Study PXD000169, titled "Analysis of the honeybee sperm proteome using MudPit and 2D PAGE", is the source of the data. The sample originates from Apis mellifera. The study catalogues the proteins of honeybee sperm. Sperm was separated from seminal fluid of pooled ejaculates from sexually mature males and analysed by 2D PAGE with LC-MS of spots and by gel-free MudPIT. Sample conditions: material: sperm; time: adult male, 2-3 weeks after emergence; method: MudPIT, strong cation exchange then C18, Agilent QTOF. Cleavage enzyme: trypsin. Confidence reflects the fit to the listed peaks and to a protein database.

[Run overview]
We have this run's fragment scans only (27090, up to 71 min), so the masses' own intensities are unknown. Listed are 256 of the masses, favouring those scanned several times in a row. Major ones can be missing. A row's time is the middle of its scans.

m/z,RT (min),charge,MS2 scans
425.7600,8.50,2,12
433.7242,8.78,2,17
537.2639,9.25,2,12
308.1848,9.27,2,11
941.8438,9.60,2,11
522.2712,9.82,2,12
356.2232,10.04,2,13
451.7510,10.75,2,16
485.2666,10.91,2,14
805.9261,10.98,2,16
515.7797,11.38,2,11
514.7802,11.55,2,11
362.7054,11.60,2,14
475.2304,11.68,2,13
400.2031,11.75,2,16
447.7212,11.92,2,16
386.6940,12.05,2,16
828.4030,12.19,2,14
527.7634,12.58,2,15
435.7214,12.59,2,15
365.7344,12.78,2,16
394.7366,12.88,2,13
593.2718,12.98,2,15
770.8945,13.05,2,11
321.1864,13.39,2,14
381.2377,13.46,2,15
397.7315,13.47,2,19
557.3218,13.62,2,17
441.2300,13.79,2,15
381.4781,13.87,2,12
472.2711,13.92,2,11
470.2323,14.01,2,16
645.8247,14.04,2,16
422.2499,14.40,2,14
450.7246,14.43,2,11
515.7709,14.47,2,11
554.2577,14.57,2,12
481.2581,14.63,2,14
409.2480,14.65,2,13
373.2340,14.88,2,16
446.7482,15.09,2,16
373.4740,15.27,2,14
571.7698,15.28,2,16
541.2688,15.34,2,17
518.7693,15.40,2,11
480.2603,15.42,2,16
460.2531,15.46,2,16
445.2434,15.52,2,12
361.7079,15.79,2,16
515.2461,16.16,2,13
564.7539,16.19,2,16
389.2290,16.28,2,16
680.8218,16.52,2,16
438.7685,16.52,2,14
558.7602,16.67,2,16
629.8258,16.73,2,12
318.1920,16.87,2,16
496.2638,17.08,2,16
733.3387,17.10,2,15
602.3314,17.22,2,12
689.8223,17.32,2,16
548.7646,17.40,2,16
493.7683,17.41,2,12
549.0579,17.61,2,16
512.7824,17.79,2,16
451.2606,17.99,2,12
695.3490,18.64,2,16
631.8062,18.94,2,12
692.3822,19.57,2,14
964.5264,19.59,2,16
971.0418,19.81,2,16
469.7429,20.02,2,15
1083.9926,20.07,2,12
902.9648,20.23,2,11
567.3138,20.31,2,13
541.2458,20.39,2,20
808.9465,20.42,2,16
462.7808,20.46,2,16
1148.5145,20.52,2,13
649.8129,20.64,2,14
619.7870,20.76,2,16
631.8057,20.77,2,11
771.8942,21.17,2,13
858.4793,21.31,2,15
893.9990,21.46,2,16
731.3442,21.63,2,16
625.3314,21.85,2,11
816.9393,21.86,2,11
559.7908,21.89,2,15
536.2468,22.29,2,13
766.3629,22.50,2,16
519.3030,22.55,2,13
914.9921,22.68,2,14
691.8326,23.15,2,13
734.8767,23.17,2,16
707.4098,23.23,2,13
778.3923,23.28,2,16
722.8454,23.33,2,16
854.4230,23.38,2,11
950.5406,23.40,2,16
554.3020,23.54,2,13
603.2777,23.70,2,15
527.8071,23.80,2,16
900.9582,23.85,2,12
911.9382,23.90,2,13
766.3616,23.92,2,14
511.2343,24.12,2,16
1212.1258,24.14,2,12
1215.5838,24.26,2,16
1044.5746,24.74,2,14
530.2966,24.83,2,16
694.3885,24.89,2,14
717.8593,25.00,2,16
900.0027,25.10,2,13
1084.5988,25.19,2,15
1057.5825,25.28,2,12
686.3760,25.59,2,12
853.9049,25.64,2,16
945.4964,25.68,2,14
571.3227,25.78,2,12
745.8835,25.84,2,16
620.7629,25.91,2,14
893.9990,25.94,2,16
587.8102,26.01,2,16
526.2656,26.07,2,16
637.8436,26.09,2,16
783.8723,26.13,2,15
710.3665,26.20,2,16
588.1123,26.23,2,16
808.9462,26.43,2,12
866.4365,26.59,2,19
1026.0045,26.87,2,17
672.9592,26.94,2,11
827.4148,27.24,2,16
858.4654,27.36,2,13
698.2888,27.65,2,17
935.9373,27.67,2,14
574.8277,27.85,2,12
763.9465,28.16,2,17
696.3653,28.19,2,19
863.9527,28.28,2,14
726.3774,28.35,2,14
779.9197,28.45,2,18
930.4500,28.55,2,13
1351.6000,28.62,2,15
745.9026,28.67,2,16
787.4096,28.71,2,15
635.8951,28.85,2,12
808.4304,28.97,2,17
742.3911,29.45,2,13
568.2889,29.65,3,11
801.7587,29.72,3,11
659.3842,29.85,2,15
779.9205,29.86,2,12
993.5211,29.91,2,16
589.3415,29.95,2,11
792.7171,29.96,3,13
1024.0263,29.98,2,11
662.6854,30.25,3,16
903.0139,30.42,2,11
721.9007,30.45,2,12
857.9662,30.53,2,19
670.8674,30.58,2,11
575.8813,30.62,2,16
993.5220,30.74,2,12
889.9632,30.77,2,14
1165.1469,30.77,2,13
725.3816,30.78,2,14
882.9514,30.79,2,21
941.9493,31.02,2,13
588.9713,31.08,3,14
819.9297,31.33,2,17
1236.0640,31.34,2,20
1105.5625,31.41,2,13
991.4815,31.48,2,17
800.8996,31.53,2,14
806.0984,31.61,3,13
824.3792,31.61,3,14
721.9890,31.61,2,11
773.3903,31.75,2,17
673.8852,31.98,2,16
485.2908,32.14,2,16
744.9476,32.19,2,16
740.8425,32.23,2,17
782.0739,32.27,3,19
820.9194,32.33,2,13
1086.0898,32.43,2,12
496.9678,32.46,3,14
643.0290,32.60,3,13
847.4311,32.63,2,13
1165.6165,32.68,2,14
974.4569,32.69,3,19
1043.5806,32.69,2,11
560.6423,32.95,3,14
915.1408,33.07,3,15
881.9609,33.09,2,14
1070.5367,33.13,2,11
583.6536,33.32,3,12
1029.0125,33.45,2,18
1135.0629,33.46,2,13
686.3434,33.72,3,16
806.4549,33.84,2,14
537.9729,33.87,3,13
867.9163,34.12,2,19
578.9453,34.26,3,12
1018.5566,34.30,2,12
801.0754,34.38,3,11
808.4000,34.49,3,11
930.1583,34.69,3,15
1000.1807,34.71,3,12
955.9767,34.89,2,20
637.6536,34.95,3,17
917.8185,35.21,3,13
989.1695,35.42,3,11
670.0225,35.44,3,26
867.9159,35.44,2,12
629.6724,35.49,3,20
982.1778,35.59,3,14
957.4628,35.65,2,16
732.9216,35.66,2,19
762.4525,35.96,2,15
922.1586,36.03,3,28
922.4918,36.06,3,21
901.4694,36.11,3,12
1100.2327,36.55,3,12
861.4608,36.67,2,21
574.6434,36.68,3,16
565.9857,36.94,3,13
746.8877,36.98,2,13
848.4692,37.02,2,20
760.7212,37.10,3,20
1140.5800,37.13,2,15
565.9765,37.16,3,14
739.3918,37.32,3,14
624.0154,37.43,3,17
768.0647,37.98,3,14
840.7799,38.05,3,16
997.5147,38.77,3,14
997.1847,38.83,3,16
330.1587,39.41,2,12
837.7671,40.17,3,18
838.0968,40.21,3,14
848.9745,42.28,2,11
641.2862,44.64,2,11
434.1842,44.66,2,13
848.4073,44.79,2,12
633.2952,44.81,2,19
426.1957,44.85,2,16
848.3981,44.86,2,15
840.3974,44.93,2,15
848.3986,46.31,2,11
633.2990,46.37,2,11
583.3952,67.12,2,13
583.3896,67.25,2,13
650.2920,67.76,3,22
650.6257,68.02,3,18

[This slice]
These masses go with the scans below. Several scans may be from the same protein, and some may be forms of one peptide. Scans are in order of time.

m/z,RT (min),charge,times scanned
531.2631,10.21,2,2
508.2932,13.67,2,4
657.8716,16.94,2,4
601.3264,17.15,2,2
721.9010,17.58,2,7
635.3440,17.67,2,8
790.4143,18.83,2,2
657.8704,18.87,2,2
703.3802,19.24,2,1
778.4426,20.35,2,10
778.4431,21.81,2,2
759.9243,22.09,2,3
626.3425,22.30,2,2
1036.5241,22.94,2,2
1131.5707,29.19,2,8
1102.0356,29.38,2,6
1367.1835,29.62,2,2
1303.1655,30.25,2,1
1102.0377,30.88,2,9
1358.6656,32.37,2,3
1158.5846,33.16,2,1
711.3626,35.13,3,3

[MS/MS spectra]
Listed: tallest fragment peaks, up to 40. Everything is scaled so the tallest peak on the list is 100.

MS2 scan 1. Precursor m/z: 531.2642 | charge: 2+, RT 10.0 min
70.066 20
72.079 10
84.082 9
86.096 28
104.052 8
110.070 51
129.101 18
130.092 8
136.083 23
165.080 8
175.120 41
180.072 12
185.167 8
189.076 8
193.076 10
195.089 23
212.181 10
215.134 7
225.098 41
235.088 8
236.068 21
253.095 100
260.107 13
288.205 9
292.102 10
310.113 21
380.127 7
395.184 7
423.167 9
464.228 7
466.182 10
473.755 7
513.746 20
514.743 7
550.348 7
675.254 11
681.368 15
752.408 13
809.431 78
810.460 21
Sequence: DHGAMYVLR, 99%
Assigned peaks:
ion	m/z
y1	175.120
y2	288.205
y4	550.348
y5	681.368
y6	752.408
y7	809.431
y8^2	473.755
b2	253.095
b3	310.113
b6	675.254
b2-H2O	235.088
b3-H2O	292.102
a2	225.098
int(HG)	195.089
int(GAM)	260.107
int(GAMY)	423.167
Imm-V	72.079
Imm-L/I	86.096
Imm-M	104.052
Imm-H	110.070

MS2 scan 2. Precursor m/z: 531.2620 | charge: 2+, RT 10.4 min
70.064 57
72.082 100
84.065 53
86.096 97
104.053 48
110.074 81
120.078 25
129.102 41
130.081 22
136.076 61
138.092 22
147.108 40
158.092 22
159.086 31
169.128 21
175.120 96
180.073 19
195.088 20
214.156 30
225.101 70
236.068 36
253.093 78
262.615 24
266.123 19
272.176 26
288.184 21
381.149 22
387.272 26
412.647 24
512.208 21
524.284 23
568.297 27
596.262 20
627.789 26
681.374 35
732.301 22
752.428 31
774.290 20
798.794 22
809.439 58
Same precursor as scan 1 and at about the same time. The peaks in common include that scan's b2, y1, y5 and y7.
Sequence: DHGAMYVLR, 99%
Assigned peaks:
ion	m/z
y1	175.120
y3	387.272
y5	681.374
y6	752.428
y7	809.439
b2	253.093
b4	381.149
b5	512.208
y1-NH3	158.092
a2	225.101
int(HG)	195.088
int(HGA)	266.123
Imm-V	72.082
Imm-L/I	86.096
Imm-M	104.053
Imm-H	110.074
Imm-Y	136.076

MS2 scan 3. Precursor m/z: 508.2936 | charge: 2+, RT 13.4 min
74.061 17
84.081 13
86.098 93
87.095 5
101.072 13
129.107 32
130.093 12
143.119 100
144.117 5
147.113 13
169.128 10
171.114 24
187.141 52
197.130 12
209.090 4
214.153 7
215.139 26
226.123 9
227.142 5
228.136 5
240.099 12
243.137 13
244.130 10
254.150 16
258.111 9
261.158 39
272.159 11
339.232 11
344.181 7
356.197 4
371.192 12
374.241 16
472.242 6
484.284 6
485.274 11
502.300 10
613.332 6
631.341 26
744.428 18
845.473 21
Sequence: GLTLEQINK, 99%
Assigned peaks:
ion	m/z
y1	147.113
y2	261.158
y3	374.241
y4	502.300
y5	631.341
y6	744.428
y7	845.473
b2	171.114
b3	272.159
y2-NH3	244.130
y4-H2O	484.284
y4-NH3	485.274
y4-NH3^2	243.137
y5-H2O	613.332
b3-H2O	254.150
a2	143.119
int(LT-CO)	187.141
int(LT-H2O)	197.130
int(LT)	215.139
int(IN)	228.136
int(EQ-H2O)	240.099
int(EQ)	258.111
int(TLE)	344.181
int(QIN)	356.197
int(LEQ)	371.192
int(TLEQ)	472.242
Imm-T	74.061
Imm-K-NH3	84.081
Imm-L/I	86.098
Imm-Q	101.072

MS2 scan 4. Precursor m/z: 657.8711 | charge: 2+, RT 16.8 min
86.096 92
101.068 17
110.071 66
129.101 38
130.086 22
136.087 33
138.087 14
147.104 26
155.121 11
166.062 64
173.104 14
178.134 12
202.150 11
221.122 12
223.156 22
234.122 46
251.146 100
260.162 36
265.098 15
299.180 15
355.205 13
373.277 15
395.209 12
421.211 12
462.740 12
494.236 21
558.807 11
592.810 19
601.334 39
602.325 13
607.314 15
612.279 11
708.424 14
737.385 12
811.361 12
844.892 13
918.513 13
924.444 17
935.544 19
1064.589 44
Sequence: IHENLAYTLLK, 99%
Assigned peaks:
ion	m/z
y3	373.277
y6	708.424
y8	935.544
y9	1064.589
y10^2	601.334
b2	251.146
b4	494.236
b5	607.314
b7^2	421.211
y1-H2O	129.101
y1-NH3	130.086
y8-NH3	918.513
y10-NH3^2	592.810
b8-H2O	924.444
a2	223.156
Imm-L/I	86.096
Imm-H	110.071

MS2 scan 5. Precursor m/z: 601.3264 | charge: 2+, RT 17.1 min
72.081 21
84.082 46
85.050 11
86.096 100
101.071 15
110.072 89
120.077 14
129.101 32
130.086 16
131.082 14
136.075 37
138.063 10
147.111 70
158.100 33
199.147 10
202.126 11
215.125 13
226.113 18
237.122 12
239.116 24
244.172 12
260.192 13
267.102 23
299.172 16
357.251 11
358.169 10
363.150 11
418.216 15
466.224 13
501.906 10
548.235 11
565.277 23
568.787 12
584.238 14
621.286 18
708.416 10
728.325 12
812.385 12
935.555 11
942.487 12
Against scan 4, the neutral mass is about 113.09 Da lighter. The peaks in common include scan 4's y6 and y8. Shifted by that mass: that scan's y3 to 260.192 (y2 here).
Sequence: HENLAYTLLK, 90%
Assigned peaks:
ion	m/z
y1	147.111
y2	260.192
y6	708.416
y8	935.555
b2	267.102
b5	565.277
b6	728.325
b8	942.487
y1-H2O	129.101
y1-NH3	130.086
b3-H2O	363.150
b5-NH3	548.235
b7-NH3	812.385
a2	239.116
int(NLA)	299.172
Imm-K-NH3	84.082
Imm-L/I	86.096
Imm-H	110.072
Imm-Y	136.075

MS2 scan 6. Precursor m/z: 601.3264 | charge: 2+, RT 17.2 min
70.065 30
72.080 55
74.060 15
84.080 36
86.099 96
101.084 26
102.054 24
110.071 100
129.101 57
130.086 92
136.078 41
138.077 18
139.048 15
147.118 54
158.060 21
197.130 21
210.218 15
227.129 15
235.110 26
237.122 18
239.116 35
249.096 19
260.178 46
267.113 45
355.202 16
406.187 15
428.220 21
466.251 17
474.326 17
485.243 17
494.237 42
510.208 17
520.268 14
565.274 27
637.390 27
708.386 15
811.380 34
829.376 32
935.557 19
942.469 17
Same precursor as scan 5 and at about the same time. Recurring here: that scan's b5, b8 and y8.
Sequence: HENLAYTLLK, 90%
Assigned peaks:
ion	m/z
y1	147.118
y4	474.326
y5	637.390
y8	935.557
b2	267.113
b4	494.237
b5	565.274
b7	829.376
b8	942.469
y1-H2O	129.101
y1-NH3	130.086
b2-H2O	249.096
b7-H2O	811.380
b7-H2O^2	406.187
a2	239.116
int(AY)	235.110
int(ENLA)	428.220
Imm-T	74.060
Imm-K-NH3	84.080
Imm-L/I	86.099
Imm-E	102.054
Imm-H	110.071
Imm-Y	136.078

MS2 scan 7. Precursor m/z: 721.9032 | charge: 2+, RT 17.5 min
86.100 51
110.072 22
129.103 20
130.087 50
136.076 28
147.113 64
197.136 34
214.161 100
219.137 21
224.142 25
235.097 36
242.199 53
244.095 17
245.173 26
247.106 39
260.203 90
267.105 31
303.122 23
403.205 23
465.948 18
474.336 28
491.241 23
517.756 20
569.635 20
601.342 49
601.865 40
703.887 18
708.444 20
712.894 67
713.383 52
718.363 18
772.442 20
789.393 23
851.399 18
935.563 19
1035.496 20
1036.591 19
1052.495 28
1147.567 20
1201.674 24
Against scan 6, this peptide measures about 241.15 Da heavier. The peaks in common include that scan's y1, y4 and y8.
Sequence: QIHENLAYTLLK, 99%
Assigned peaks:
ion	m/z
y1	147.113
y2	260.203
y4	474.336
y6	708.444
y8	935.563
y10	1201.674
y10^2	601.342
y1-H2O	129.103
y1-NH3	130.087
b2-H2O	224.142
b4-NH3	491.241
b6-NH3	718.363
b7-NH3	789.393
b9-H2O	1052.495
a2	214.161
parent-H2O^2	712.894
parent-NH3^2	713.383
int(EN)	244.095
Imm-L/I	86.100
Imm-H	110.072
Imm-Y	136.076

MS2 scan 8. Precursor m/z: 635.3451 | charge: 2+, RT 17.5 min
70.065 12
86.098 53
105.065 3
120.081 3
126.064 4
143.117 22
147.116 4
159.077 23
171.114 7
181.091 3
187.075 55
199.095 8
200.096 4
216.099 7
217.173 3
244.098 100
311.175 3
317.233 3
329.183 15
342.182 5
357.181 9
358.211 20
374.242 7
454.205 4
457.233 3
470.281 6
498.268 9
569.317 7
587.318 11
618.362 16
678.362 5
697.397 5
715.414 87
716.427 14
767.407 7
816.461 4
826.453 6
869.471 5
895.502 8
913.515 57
Sequence: DAGIPTPPFGVAK, 99%
Assigned peaks:
ion	m/z
y1	147.116
y4	374.242
y6	618.362
y7	715.414
y7^2	358.211
y8	816.461
y9	913.515
b2	187.075
b3	244.098
b4	357.181
y9-H2O	895.502
y12-NH3^2	569.317
a2	159.077
a3	216.099
a4	329.183
int(GI-CO)	143.117
int(GI)	171.114
int(PPF)	342.182
int(PPFGV)	498.268
Imm-P	70.065
Imm-L/I	86.098
Imm-F	120.081
y7 iso1	716.427

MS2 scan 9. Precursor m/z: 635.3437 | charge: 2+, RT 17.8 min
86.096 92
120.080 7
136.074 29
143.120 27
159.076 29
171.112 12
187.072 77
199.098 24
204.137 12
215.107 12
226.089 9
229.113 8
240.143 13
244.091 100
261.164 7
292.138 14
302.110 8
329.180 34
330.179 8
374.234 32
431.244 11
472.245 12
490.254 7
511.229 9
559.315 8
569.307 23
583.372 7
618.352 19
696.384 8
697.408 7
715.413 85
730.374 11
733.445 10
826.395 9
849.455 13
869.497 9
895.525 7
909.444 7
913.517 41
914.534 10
Same precursor as scan 8 and at about the same time. Shared peaks include that scan's b2, b3, y4, y6, y7 and y9.
Sequence: DAGIPTPPFGVAK, 99%
Assigned peaks:
ion	m/z
y4	374.234
y6	618.352
y7	715.413
y9	913.517
b2	187.072
b3	244.091
y9-H2O	895.525
y12-NH3^2	569.307
b3-H2O	226.089
a2	159.076
int(GI-CO)	143.120
int(GI)	171.112
Imm-L/I	86.096
Imm-F	120.080
y9 iso1	914.534

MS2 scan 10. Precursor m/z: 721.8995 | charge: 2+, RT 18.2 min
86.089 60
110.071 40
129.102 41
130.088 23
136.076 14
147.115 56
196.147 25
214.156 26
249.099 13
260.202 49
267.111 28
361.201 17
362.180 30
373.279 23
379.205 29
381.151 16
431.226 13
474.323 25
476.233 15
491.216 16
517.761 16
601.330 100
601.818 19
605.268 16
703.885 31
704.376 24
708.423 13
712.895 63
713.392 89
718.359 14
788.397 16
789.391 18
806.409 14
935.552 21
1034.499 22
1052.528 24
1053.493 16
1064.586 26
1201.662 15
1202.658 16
The same precursor as scan 7. Recurring here: scan 7's y1, y4, y8, y10 and y10^2.
Sequence: QIHENLAYTLLK, 99%
Assigned peaks:
ion	m/z
y1	147.115
y3	373.279
y4	474.323
y6	708.423
y8	935.552
y9	1064.586
y10	1201.662
y10^2	601.330
b3	379.205
b7	806.409
y1-H2O	129.102
y1-NH3	130.088
b3-H2O	361.201
b3-NH3	362.180
b4-NH3	491.216
b5-NH3	605.268
b6-NH3	718.359
b7-H2O	788.397
b7-NH3	789.391
b8-H2O^2	476.233
b9-H2O	1052.528
b9-NH3	1053.493
a2	214.156
parent-H2O^2	712.895
parent-NH3^2	713.392
int(HE-H2O)	249.099
int(HE)	267.111
int(HEN)	381.151
Imm-H	110.071
Imm-Y	136.076
y10 iso1	1202.658

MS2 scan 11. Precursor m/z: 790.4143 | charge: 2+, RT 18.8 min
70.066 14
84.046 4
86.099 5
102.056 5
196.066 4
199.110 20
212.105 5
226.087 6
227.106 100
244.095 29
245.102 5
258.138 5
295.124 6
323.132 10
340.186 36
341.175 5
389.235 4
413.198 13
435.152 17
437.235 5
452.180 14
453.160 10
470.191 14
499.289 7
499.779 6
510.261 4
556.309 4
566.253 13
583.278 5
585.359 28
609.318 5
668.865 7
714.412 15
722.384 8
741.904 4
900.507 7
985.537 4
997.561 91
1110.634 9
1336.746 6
Sequence: ENPELPSVEPVLEK, 99%
Assigned peaks:
ion	m/z
y3	389.235
y5	585.359
y6	714.412
y8	900.507
y9	997.561
y9^2	499.289
y10	1110.634
y12	1336.746
y12^2	668.865
b2	244.095
b4	470.191
b5	583.278
y2-H2O	258.138
b2-H2O	226.087
b3-H2O	323.132
b4-H2O	452.180
b4-NH3	453.160
b5-NH3	566.253
a1	102.056
int(PE-CO)	199.110
int(NP)	212.105
int(PE)	227.106
int(PEL)	340.186
int(PELP)	437.235
int(PSVEP)	510.261
Imm-P	70.066
Imm-E-H2O	84.046
Imm-L/I	86.099
b2 iso1	245.102

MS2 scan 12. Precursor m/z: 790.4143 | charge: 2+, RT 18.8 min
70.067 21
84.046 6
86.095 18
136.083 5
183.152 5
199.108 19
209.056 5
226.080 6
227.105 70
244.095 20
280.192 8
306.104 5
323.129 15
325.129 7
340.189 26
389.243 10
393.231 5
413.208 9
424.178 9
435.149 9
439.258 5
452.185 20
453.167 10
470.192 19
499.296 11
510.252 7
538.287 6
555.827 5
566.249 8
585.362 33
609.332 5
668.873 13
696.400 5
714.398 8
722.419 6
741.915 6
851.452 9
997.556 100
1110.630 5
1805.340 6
The same precursor as scan 11 and at about the same time. Shared peaks include that scan's b4, y3, y5, y6, y9, y9^2, y10 and y12^2.
Sequence: ENPELPSVEPVLEK, 90%
Assigned peaks:
ion	m/z
y3	389.243
y5	585.362
y6	714.398
y9	997.556
y9^2	499.296
y10	1110.630
y10^2	555.827
y12^2	668.873
b2	244.095
b4	470.192
y6-H2O	696.400
b2-H2O	226.080
b3-H2O	323.129
b4-H2O	452.185
b4-NH3	453.167
b5-NH3	566.249
int(PE-CO)	199.108
int(PE)	227.105
int(PEL)	340.189
int(PSVE)	413.208
int(EPVL)	439.258
int(PSVEP)	510.252
int(PSVEPV)	609.332
Imm-P	70.067
Imm-E-H2O	84.046
Imm-L/I	86.095

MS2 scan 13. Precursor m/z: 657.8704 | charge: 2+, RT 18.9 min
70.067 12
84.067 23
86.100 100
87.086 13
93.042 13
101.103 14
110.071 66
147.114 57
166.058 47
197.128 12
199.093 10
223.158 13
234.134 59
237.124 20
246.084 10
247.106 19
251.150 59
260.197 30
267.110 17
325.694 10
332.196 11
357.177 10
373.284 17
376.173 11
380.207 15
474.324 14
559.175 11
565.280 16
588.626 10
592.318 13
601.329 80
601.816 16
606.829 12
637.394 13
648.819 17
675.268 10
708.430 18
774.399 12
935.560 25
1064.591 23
Same precursor as scan 4, but 2 min later. Recurring here: scan 4's b2, y3, y6, y8, y9 and y10^2.
Sequence: IHENLAYTLLK, 99%
Assigned peaks:
ion	m/z
y1	147.114
y2	260.197
y3	373.284
y4	474.324
y5	637.394
y6	708.430
y8	935.560
y9	1064.591
y10^2	601.329
b2	251.150
b3	380.207
y10-H2O^2	592.318
a1	86.100
a2	223.158
int(HE)	267.110
int(ENL)	357.177
Imm-H	110.071

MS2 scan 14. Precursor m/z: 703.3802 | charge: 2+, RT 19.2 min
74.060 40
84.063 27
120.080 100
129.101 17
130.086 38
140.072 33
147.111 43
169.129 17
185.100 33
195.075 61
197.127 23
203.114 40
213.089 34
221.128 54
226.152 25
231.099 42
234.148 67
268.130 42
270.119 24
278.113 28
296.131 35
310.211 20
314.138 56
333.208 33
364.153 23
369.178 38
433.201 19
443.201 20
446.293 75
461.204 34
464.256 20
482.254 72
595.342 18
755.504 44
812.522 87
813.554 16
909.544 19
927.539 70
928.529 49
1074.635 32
Sequence: ETTFDGPVIIVSK, 99%
Assigned peaks:
ion	m/z
y1	147.111
y2	234.148
y3	333.208
y4	446.293
y7	755.504
y8	812.522
y9	927.539
y10	1074.635
b2	231.099
y1-H2O	129.101
y1-NH3	130.086
y9-H2O	909.544
b2-H2O	213.089
b3-H2O	314.138
b4-H2O	461.204
int(PV)	197.127
int(PVI)	310.211
int(TFD)	364.153
int(DGPV)	369.178
Imm-T	74.060
Imm-F	120.080
y9 iso1	928.529

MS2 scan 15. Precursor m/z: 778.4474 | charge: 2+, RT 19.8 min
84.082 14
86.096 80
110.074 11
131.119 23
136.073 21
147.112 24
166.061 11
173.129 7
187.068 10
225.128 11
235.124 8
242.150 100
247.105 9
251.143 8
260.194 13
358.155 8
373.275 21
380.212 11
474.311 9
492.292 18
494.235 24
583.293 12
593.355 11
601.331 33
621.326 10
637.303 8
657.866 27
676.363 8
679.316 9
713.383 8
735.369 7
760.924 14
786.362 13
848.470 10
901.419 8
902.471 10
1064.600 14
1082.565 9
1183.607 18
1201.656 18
Compared with scan 7, the neutral mass is about 113.09 Da heavier. The peaks in common include that scan's y1, y10 and y10^2.
Sequence: LQIHENLAYTLLK, 99%
Assigned peaks:
ion	m/z
y1	147.112
y2	260.194
y3	373.275
y4	474.311
y9	1064.600
y10	1201.656
y10^2	601.331
y11^2	657.866
b2	242.150
b4	492.292
b5	621.326
b6	735.369
b7	848.470
b9	1082.565
b10	1183.607
y12-NH3^2	713.383
b2-NH3	225.128
b8-NH3	902.471
b10-H2O^2	583.293
int(IHEN)	494.235
Imm-K-NH3	84.082
Imm-L/I	86.096
Imm-H	110.074
Imm-Y	136.073

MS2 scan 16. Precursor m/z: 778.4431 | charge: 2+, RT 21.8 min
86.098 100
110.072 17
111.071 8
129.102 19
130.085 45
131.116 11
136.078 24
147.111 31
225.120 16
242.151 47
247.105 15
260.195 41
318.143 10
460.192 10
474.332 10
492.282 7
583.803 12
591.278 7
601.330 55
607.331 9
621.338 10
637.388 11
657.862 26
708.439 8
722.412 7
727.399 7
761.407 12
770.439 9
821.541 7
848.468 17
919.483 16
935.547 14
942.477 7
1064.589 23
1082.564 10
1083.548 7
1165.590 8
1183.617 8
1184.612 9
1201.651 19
Same precursor as scan 15, but 2 min later. Recurring here: scan 15's b9, b10, y1, y2, y9, y10, y10^2 and y11^2.
Sequence: LQIHENLAYTLLK, 99%
Assigned peaks:
ion	m/z
y1	147.111
y2	260.195
y4	474.332
y5	637.388
y6	708.439
y7	821.541
y8	935.547
y9	1064.589
y10	1201.651
y10^2	601.330
y11^2	657.862
b2	242.151
b4	492.282
b5	621.338
b7	848.468
b8	919.483
b9	1082.564
b10	1183.617
y1-H2O	129.102
y1-NH3	130.085
y10-NH3	1184.612
b2-NH3	225.120
b10-H2O	1165.590
b10-NH3^2	583.803
Imm-L/I	86.098
Imm-H	110.072
Imm-Y	136.078

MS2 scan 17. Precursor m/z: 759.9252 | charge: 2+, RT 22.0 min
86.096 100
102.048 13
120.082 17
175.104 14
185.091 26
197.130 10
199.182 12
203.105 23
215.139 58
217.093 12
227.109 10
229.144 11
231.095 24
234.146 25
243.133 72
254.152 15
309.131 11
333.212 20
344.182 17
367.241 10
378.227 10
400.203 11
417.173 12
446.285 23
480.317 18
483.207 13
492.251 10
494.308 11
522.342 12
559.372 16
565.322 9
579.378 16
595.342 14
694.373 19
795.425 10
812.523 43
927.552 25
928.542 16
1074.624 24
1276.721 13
Relative to scan 14, this peptide measures about 113.09 Da heavier. Recurring here: that scan's y2, y3, y4, y8, y9 and y10. Moved by the same mass: that scan's b2 to 344.182 (b3 here).
Sequence: LETTFDGPVIIVSK, 99%
Assigned peaks:
ion	m/z
y2	234.146
y3	333.212
y4	446.285
y5	559.372
y8	812.523
y9	927.552
y10	1074.624
y12	1276.721
b2	243.133
b3	344.182
y13-H2O^2	694.373
a2	215.139
int(TT-CO)	175.104
int(TT-H2O)	185.091
int(PV)	197.130
int(TT)	203.105
int(ET)	231.095
int(GPV)	254.152
int(FDGP)	417.173
Imm-L/I	86.096
Imm-F	120.082
y9 iso1	928.542

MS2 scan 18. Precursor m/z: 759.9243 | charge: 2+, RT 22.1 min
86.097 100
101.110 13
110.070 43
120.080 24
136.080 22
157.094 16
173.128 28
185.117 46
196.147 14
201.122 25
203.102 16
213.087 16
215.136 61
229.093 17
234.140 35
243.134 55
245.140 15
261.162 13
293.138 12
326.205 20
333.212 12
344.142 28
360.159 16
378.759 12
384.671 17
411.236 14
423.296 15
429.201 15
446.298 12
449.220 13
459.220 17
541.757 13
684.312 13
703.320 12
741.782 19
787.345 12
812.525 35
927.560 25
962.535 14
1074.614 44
The same precursor as scan 17 and at about the same time. Recurring here: scan 17's b2, y2, y3, y8, y9 and y10.
Sequence: LETTFDGPVIIVSK, 99%
Assigned peaks:
ion	m/z
y2	234.140
y3	333.212
y4	446.298
y8	812.525
y9	927.560
y10	1074.614
b2	243.134
a2	215.136
int(TT)	203.102
int(PVII)	423.296
Imm-L/I	86.097
Imm-K	101.110
Imm-F	120.080

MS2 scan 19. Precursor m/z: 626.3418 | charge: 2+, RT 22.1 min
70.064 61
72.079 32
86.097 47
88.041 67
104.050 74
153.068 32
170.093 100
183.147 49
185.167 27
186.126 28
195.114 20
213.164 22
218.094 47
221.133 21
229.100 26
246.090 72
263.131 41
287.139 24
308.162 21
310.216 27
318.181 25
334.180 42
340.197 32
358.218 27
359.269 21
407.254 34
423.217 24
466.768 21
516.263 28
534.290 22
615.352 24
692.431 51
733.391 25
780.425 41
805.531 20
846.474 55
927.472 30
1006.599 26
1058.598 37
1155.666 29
Sequence: NMNSLVYAVIK, 90%
Assigned peaks:
ion	m/z
y3	359.269
y6	692.431
y7	805.531
y9	1006.599
b2	246.090
a2	218.094
int(VYA)	334.180
Imm-V	72.079
Imm-L/I	86.097

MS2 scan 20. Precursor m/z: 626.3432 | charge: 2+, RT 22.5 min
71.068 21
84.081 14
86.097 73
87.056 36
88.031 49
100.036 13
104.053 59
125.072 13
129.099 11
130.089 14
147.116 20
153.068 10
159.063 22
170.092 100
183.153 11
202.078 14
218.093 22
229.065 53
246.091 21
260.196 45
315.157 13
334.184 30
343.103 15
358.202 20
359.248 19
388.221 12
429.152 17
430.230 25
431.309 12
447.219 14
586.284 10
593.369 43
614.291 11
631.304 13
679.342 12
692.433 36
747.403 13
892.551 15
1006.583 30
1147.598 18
The same precursor as scan 19 and at about the same time. Recurring here: that scan's b2, y6 and y9.
Sequence: NMNSLVYAVIK, 99%
Assigned peaks:
ion	m/z
y1	147.116
y2	260.196
y5	593.369
y6	692.433
y8	892.551
y9	1006.583
b2	246.091
y1-H2O	129.099
y1-NH3	130.089
b2-NH3	229.065
b3-NH3	343.103
b4-H2O	429.152
a1	87.056
a2	218.093
int(NS)	202.078
Imm-K-NH3	84.081
Imm-L/I	86.097
Imm-M	104.053

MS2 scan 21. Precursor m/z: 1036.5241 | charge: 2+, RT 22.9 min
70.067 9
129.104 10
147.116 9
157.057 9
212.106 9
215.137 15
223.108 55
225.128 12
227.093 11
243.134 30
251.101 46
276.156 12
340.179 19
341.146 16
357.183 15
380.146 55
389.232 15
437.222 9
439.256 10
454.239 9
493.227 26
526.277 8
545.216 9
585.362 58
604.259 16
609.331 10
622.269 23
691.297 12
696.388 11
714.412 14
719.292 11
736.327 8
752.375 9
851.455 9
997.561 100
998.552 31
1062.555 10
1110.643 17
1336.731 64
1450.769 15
Against scan 11, the neutral mass is about 492.22 Da heavier. Recurring here: scan 11's y3, y5, y6, y9, y10 and y12. Moved by the same mass: scan 11's b2 to 736.327 (b6 here).
Sequence: SYELENPELPSVEPVLEK, 99%
Assigned peaks:
ion	m/z
y1	147.116
y2	276.156
y3	389.232
y5	585.362
y6	714.412
y9	997.561
y10	1110.643
y12	1336.731
y13	1450.769
b2	251.101
b3	380.146
b4	493.227
b5	622.269
b6	736.327
y1-H2O	129.104
y6-H2O	696.388
b5-H2O	604.259
b6-NH3	719.292
a2	223.108
int(NP)	212.106
int(EL-CO)	215.137
int(EL-H2O)	225.128
int(EL)	243.134
int(ENP)	341.146
int(LEN)	357.183
int(EPVL)	439.256
int(PSVEPV)	609.331
Imm-P	70.067
y9 iso1	998.552

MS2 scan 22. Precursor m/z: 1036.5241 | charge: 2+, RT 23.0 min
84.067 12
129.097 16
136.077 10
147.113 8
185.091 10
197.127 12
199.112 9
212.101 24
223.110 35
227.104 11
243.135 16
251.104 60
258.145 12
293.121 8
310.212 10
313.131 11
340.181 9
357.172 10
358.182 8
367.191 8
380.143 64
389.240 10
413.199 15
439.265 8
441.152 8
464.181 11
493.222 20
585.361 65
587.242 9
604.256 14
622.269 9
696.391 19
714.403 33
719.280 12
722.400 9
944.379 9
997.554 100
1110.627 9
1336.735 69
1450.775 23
The same precursor as scan 21 and at about the same time. Shared peaks include scan 21's y1, y3, y5, y6, y9, y10, y12 and y13.
Sequence: SYELENPELPSVEPVLEK, 99%
Assigned peaks:
ion	m/z
y1	147.113
y3	389.240
y5	585.361
y6	714.403
y9	997.554
y10	1110.627
y12	1336.735
y13	1450.775
b2	251.104
b3	380.143
b4	493.222
b5	622.269
y2-H2O	258.145
y6-H2O	696.391
b5-H2O	604.256
b6-NH3	719.280
a2	223.110
int(PS)	185.091
int(PV)	197.127
int(NP)	212.101
int(PE)	227.104
int(EL)	243.135
int(PVL)	310.212
int(PEL)	340.181
int(LEN)	357.172
int(PSVE)	413.199
Imm-Y	136.077

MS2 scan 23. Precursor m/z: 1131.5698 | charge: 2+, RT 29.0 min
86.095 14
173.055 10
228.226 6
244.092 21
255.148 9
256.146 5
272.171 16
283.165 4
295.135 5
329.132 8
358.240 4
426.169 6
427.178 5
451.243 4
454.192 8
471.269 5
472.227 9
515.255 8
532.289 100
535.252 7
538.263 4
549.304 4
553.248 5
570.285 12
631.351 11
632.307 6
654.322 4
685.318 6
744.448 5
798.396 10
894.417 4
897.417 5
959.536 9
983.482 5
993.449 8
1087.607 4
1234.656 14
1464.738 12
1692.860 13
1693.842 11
Sequence: no confident match

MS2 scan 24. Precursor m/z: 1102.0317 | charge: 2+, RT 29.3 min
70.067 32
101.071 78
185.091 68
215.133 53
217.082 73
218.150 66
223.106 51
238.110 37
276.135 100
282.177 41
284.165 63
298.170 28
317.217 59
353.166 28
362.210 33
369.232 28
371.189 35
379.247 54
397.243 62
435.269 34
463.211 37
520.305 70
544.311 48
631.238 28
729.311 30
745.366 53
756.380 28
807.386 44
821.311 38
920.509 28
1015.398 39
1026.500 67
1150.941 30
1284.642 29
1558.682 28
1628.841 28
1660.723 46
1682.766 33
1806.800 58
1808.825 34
Sequence: SPVLFTFQQEDFNFADVAK, 99%
Assigned peaks:
ion	m/z
y2	218.150
y3	317.217
y9	1026.500
y13	1558.682
y15	1806.800
b2	185.091
b3	284.165
b4	397.243
b5	544.311
b8	920.509
b4-H2O	379.247
b14-H2O	1682.766
int(LFT)	362.210
Imm-P	70.067
Imm-Q	101.071

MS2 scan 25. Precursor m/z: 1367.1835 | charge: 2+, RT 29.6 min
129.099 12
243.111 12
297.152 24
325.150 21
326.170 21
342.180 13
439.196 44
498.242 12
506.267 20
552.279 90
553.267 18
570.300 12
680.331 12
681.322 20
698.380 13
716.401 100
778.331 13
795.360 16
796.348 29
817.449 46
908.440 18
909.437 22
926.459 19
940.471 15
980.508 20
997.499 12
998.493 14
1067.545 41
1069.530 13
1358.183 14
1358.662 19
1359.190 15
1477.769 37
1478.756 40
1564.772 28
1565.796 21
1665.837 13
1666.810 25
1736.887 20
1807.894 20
Sequence: QGGVNIEDIAATSPEAISYTPIDIMK, 90%
Assigned peaks:
ion	m/z
y4	506.267
y6	716.401
y7	817.449
y8	980.508
y9	1067.545
y13	1477.769
y14	1564.772
y15	1665.837
y16	1736.887
y17	1807.894
b3	243.111
b4	342.180
b9	926.459
b10	997.499
b17	1666.810
y1-H2O	129.099
y6-H2O	698.380
b4-NH3	325.150
b5-NH3	439.196
b6-NH3	552.279
b7-H2O	680.331
b7-NH3	681.322
b8-H2O	795.360
b8-NH3	796.348
b9-H2O	908.440
b9-NH3	909.437
parent-H2O^2	1358.183
parent-NH3^2	1358.662
int(PID)	326.170
int(PIDIM)	570.300
b10 iso1	998.493
y13 iso1	1478.756
y14 iso1	1565.796

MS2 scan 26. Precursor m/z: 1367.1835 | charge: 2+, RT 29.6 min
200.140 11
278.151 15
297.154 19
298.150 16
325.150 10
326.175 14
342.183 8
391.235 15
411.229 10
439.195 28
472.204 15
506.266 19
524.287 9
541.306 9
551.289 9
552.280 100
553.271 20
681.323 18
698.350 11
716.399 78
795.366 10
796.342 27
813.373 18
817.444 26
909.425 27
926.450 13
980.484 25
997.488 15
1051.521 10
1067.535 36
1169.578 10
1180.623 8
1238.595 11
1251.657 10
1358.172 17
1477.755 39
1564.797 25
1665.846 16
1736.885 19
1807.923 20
The same precursor as scan 25 and at about the same time. The peaks in common include scan 25's y6, y7, y9, y13, y14, y15, y16 and y17.
Sequence: QGGVNIEDIAATSPEAISYTPIDIMK, 99%
Assigned peaks:
ion	m/z
y2	278.151
y3	391.235
y4	506.266
y6	716.399
y7	817.444
y8	980.484
y9	1067.535
y10	1180.623
y11	1251.657
y13	1477.755
y14	1564.797
y15	1665.846
y16	1736.885
y17	1807.923
b4	342.183
b7	698.350
b8	813.373
b9	926.450
b10	997.488
b12	1169.578
b4-NH3	325.150
b5-NH3	439.195
b6-H2O	551.289
b6-NH3	552.280
b7-NH3	681.323
b8-H2O	795.366
b8-NH3	796.342
b9-NH3	909.425
b11-NH3	1051.521
b13-H2O	1238.595
parent-H2O^2	1358.172
int(PID)	326.175
int(PEAI)	411.229
int(NIED)	472.204

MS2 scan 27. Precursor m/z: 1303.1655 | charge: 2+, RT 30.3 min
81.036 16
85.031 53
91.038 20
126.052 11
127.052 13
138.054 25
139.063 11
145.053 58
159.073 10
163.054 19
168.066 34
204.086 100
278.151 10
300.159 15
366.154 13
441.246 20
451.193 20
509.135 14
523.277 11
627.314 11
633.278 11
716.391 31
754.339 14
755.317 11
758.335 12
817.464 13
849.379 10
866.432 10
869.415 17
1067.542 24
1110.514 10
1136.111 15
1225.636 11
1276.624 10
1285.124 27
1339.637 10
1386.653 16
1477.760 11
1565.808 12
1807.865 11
Against scan 25, this peptide measures about 128.04 Da lighter. Recurring here: that scan's y6, y7, y9, y13 and y17.
Sequence: GGVNIEDIAATSPEAISYTPIDIMK, 90%
Assigned peaks:
ion	m/z
y2	278.151
y6	716.391
y7	817.464
y9	1067.542
y13	1477.760
y17	1807.865
b5	441.246
b9	869.415
b13	1225.636
b12-H2O	1110.514
int(DIA)	300.159

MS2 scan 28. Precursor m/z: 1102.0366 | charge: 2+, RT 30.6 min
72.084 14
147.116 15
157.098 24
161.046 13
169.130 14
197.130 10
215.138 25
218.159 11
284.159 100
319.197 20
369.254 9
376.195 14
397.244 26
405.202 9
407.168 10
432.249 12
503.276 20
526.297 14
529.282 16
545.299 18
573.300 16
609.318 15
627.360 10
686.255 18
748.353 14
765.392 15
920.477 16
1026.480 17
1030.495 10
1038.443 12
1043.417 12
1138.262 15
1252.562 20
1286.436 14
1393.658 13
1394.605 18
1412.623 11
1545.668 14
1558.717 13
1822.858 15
Same precursor as scan 24. The peaks in common include that scan's b3, b4 and y9.
Sequence: SPVLFTFQQEDFNFADVAK, 90%
Assigned peaks:
ion	m/z
y1	147.116
y4	432.249
y5	503.276
y9	1026.480
y13	1558.717
b3	284.159
b4	397.244
b8	920.477
y12-H2O	1393.658
y12-NH3	1394.605
b5-H2O	526.297
b6-H2O	627.360
b9-H2O	1030.495
a2	157.098
a4	369.254
int(PV-CO)	169.130
int(PV)	197.130
Imm-V	72.084

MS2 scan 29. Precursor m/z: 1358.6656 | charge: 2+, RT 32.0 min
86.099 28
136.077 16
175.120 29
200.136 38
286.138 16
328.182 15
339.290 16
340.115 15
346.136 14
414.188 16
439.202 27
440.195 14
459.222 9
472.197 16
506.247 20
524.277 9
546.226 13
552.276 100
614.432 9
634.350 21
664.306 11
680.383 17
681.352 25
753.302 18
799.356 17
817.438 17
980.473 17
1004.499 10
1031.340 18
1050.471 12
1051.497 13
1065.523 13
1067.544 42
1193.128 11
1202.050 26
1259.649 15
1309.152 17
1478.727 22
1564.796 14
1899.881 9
Compared with scan 25, this peptide measures about 17.04 Da lighter. Recurring here: scan 25's y7, y9 and y14. Moved by the same mass: that scan's b10 to 980.473.
Sequence: [-17.0265]-QGGVNIEDIAATSPEAISYTPIDIMK, 90%
Assigned peaks:
ion	m/z
y4	506.247
y7	817.438
y9	1067.544
y14	1564.796
b5	439.202
b6	552.276
b10	980.473
b11	1051.497
b19	1899.881
b7-NH3	664.306
a6	524.277
int(TSP)	286.138
int(NIED)	472.197
Imm-L/I	86.099
Imm-Y	136.077

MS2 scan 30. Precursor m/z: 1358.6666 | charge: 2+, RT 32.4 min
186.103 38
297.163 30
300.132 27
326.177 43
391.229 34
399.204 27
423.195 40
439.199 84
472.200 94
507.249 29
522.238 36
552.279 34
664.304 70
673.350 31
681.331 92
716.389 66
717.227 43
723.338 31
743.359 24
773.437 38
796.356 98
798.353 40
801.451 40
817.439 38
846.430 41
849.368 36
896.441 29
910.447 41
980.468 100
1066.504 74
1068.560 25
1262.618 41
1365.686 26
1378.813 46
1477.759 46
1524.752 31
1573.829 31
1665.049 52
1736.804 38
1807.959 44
Same precursor as scan 29 and at about the same time. The peaks in common include that scan's b5, b6, b10 and y7.
Sequence: [-17.0265]-QGGVNIEDIAATSPEAISYTPIDIMK, 90%
Assigned peaks:
ion	m/z
y3	391.229
y6	716.389
y7	817.439
y13	1477.759
y17	1807.959
b5	439.199
b6	552.279
b7	681.331
b8	796.356
b10	980.468
b18	1736.804
b7-NH3	664.304
int(PID)	326.177
int(NIED)	472.200

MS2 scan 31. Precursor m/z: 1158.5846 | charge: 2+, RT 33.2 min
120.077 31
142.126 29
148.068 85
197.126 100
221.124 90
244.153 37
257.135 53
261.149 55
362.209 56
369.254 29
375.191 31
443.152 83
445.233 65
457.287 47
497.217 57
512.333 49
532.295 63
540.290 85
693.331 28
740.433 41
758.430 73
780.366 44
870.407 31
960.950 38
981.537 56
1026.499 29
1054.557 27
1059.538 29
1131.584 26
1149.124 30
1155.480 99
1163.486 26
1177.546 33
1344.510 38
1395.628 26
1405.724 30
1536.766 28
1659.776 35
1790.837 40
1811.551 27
Sequence: ISPVLFTFQQEDFNFADVAK, 60%
Assigned peaks:
ion	m/z
y9	1026.499
y14	1659.776
b7	758.430
b12	1405.724
b7-H2O	740.433

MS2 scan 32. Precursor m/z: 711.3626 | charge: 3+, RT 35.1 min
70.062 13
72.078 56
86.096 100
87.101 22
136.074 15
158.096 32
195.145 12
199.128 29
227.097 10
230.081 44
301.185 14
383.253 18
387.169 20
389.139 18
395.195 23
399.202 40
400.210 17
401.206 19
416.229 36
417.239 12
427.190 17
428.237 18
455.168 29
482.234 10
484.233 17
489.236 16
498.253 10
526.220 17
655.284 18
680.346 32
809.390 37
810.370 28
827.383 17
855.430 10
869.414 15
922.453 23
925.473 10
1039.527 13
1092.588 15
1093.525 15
Sequence: no peptide assigned
A peptide near this m/z would explain some peaks: TPPEAMELVAGLLEYTPSGR [z=3] - y4 416.229, y6 680.346, y7 809.390, b8 869.414, y8 922.453, b10 1039.527

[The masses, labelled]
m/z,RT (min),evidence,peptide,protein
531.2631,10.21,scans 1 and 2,DHGAMYVLR,Uncharacterized protein LOC102655436 (A0A7M7MSH4)
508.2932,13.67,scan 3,GLTLEQINK,"Succinate--CoA ligase [ADP-forming] subunit beta, mitochondrial (A0A7M7R874)"
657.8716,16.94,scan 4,IHENLAYTLLK,"Succinate--CoA ligase [ADP-forming] subunit beta, mitochondrial (A0A7M7R874)"
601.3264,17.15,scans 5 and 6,HENLAYTLLK,"Succinate--CoA ligase [ADP-forming] subunit beta, mitochondrial (A0A7M7R874)"
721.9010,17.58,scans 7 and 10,QIHENLAYTLLK,"Succinate--CoA ligase [ADP-forming] subunit beta, mitochondrial (A0A7M7R874)"
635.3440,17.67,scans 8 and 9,DAGIPTPPFGVAK,"Succinate--CoA ligase [ADP-forming] subunit beta, mitochondrial (A0A7M7R874)"
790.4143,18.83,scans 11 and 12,ENPELPSVEPVLEK,Uncharacterized protein LOC102655436 (A0A7M7MSH4)
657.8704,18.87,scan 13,IHENLAYTLLK,"Succinate--CoA ligase [ADP-forming] subunit beta, mitochondrial (A0A7M7R874)"
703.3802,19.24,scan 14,ETTFDGPVIIVSK,"Succinate--CoA ligase [ADP-forming] subunit beta, mitochondrial (A0A7M7R874)"
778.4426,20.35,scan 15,LQIHENLAYTLLK,"Succinate--CoA ligase [ADP-forming] subunit beta, mitochondrial (A0A7M7R874)"
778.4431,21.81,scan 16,LQIHENLAYTLLK,"Succinate--CoA ligase [ADP-forming] subunit beta, mitochondrial (A0A7M7R874)"
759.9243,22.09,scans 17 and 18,LETTFDGPVIIVSK,"Succinate--CoA ligase [ADP-forming] subunit beta, mitochondrial (A0A7M7R874)"
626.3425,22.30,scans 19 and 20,NMNSLVYAVIK,Uncharacterized protein LOC102655436 (A0A7M7MSH4)
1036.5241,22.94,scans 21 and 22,SYELENPELPSVEPVLEK,Uncharacterized protein LOC102655436 (A0A7M7MSH4)
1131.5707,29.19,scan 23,not assigned,-
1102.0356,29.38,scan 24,SPVLFTFQQEDFNFADVAK,Uncharacterized protein LOC102655436 (A0A7M7MSH4)
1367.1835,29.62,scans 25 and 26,QGGVNIEDIAATSPEAISYTPIDIMK,"Succinate--CoA ligase [ADP-forming] subunit beta, mitochondrial (A0A7M7R874)"
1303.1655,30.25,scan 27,GGVNIEDIAATSPEAISYTPIDIMK,"Succinate--CoA ligase [ADP-forming] subunit beta, mitochondrial (A0A7M7R874)"
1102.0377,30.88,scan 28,SPVLFTFQQEDFNFADVAK,Uncharacterized protein LOC102655436 (A0A7M7MSH4)
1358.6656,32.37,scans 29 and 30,[-17.0265]-QGGVNIEDIAATSPEAISYTPIDIMK,"Succinate--CoA ligase [ADP-forming] subunit beta, mitochondrial (A0A7M7R874)"
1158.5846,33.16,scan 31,ISPVLFTFQQEDFNFADVAK (uncertain),"Uncharacterized protein LOC102655436 (A0A7M7MSH4), if the peptide is right"
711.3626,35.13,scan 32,not assigned,-

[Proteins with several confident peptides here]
- Scans 1, 2, 11, 12, 19, 20, 21, 22, 24 and 28: 5 peptides of Uncharacterized protein LOC102655436 (LOC102655436, A0A7M7MSH4). These scans cover residues 2281-2289, 2292-2302, 2315-2333 and 2385-2402 of its 2578 residues. Scan 31 may belong here too.
- Scans 3, 4, 5, 6, 7, 8, 9, 10, 13, 14, 15, 16, 17, 18, 25, 26, 27, 29 and 30: 10 peptides of Succinate--CoA ligase [ADP-forming] subunit beta, mitochondrial (LOC551958, A0A7M7R874). These scans cover residues 35-60 and 155-203 of its 853 residues.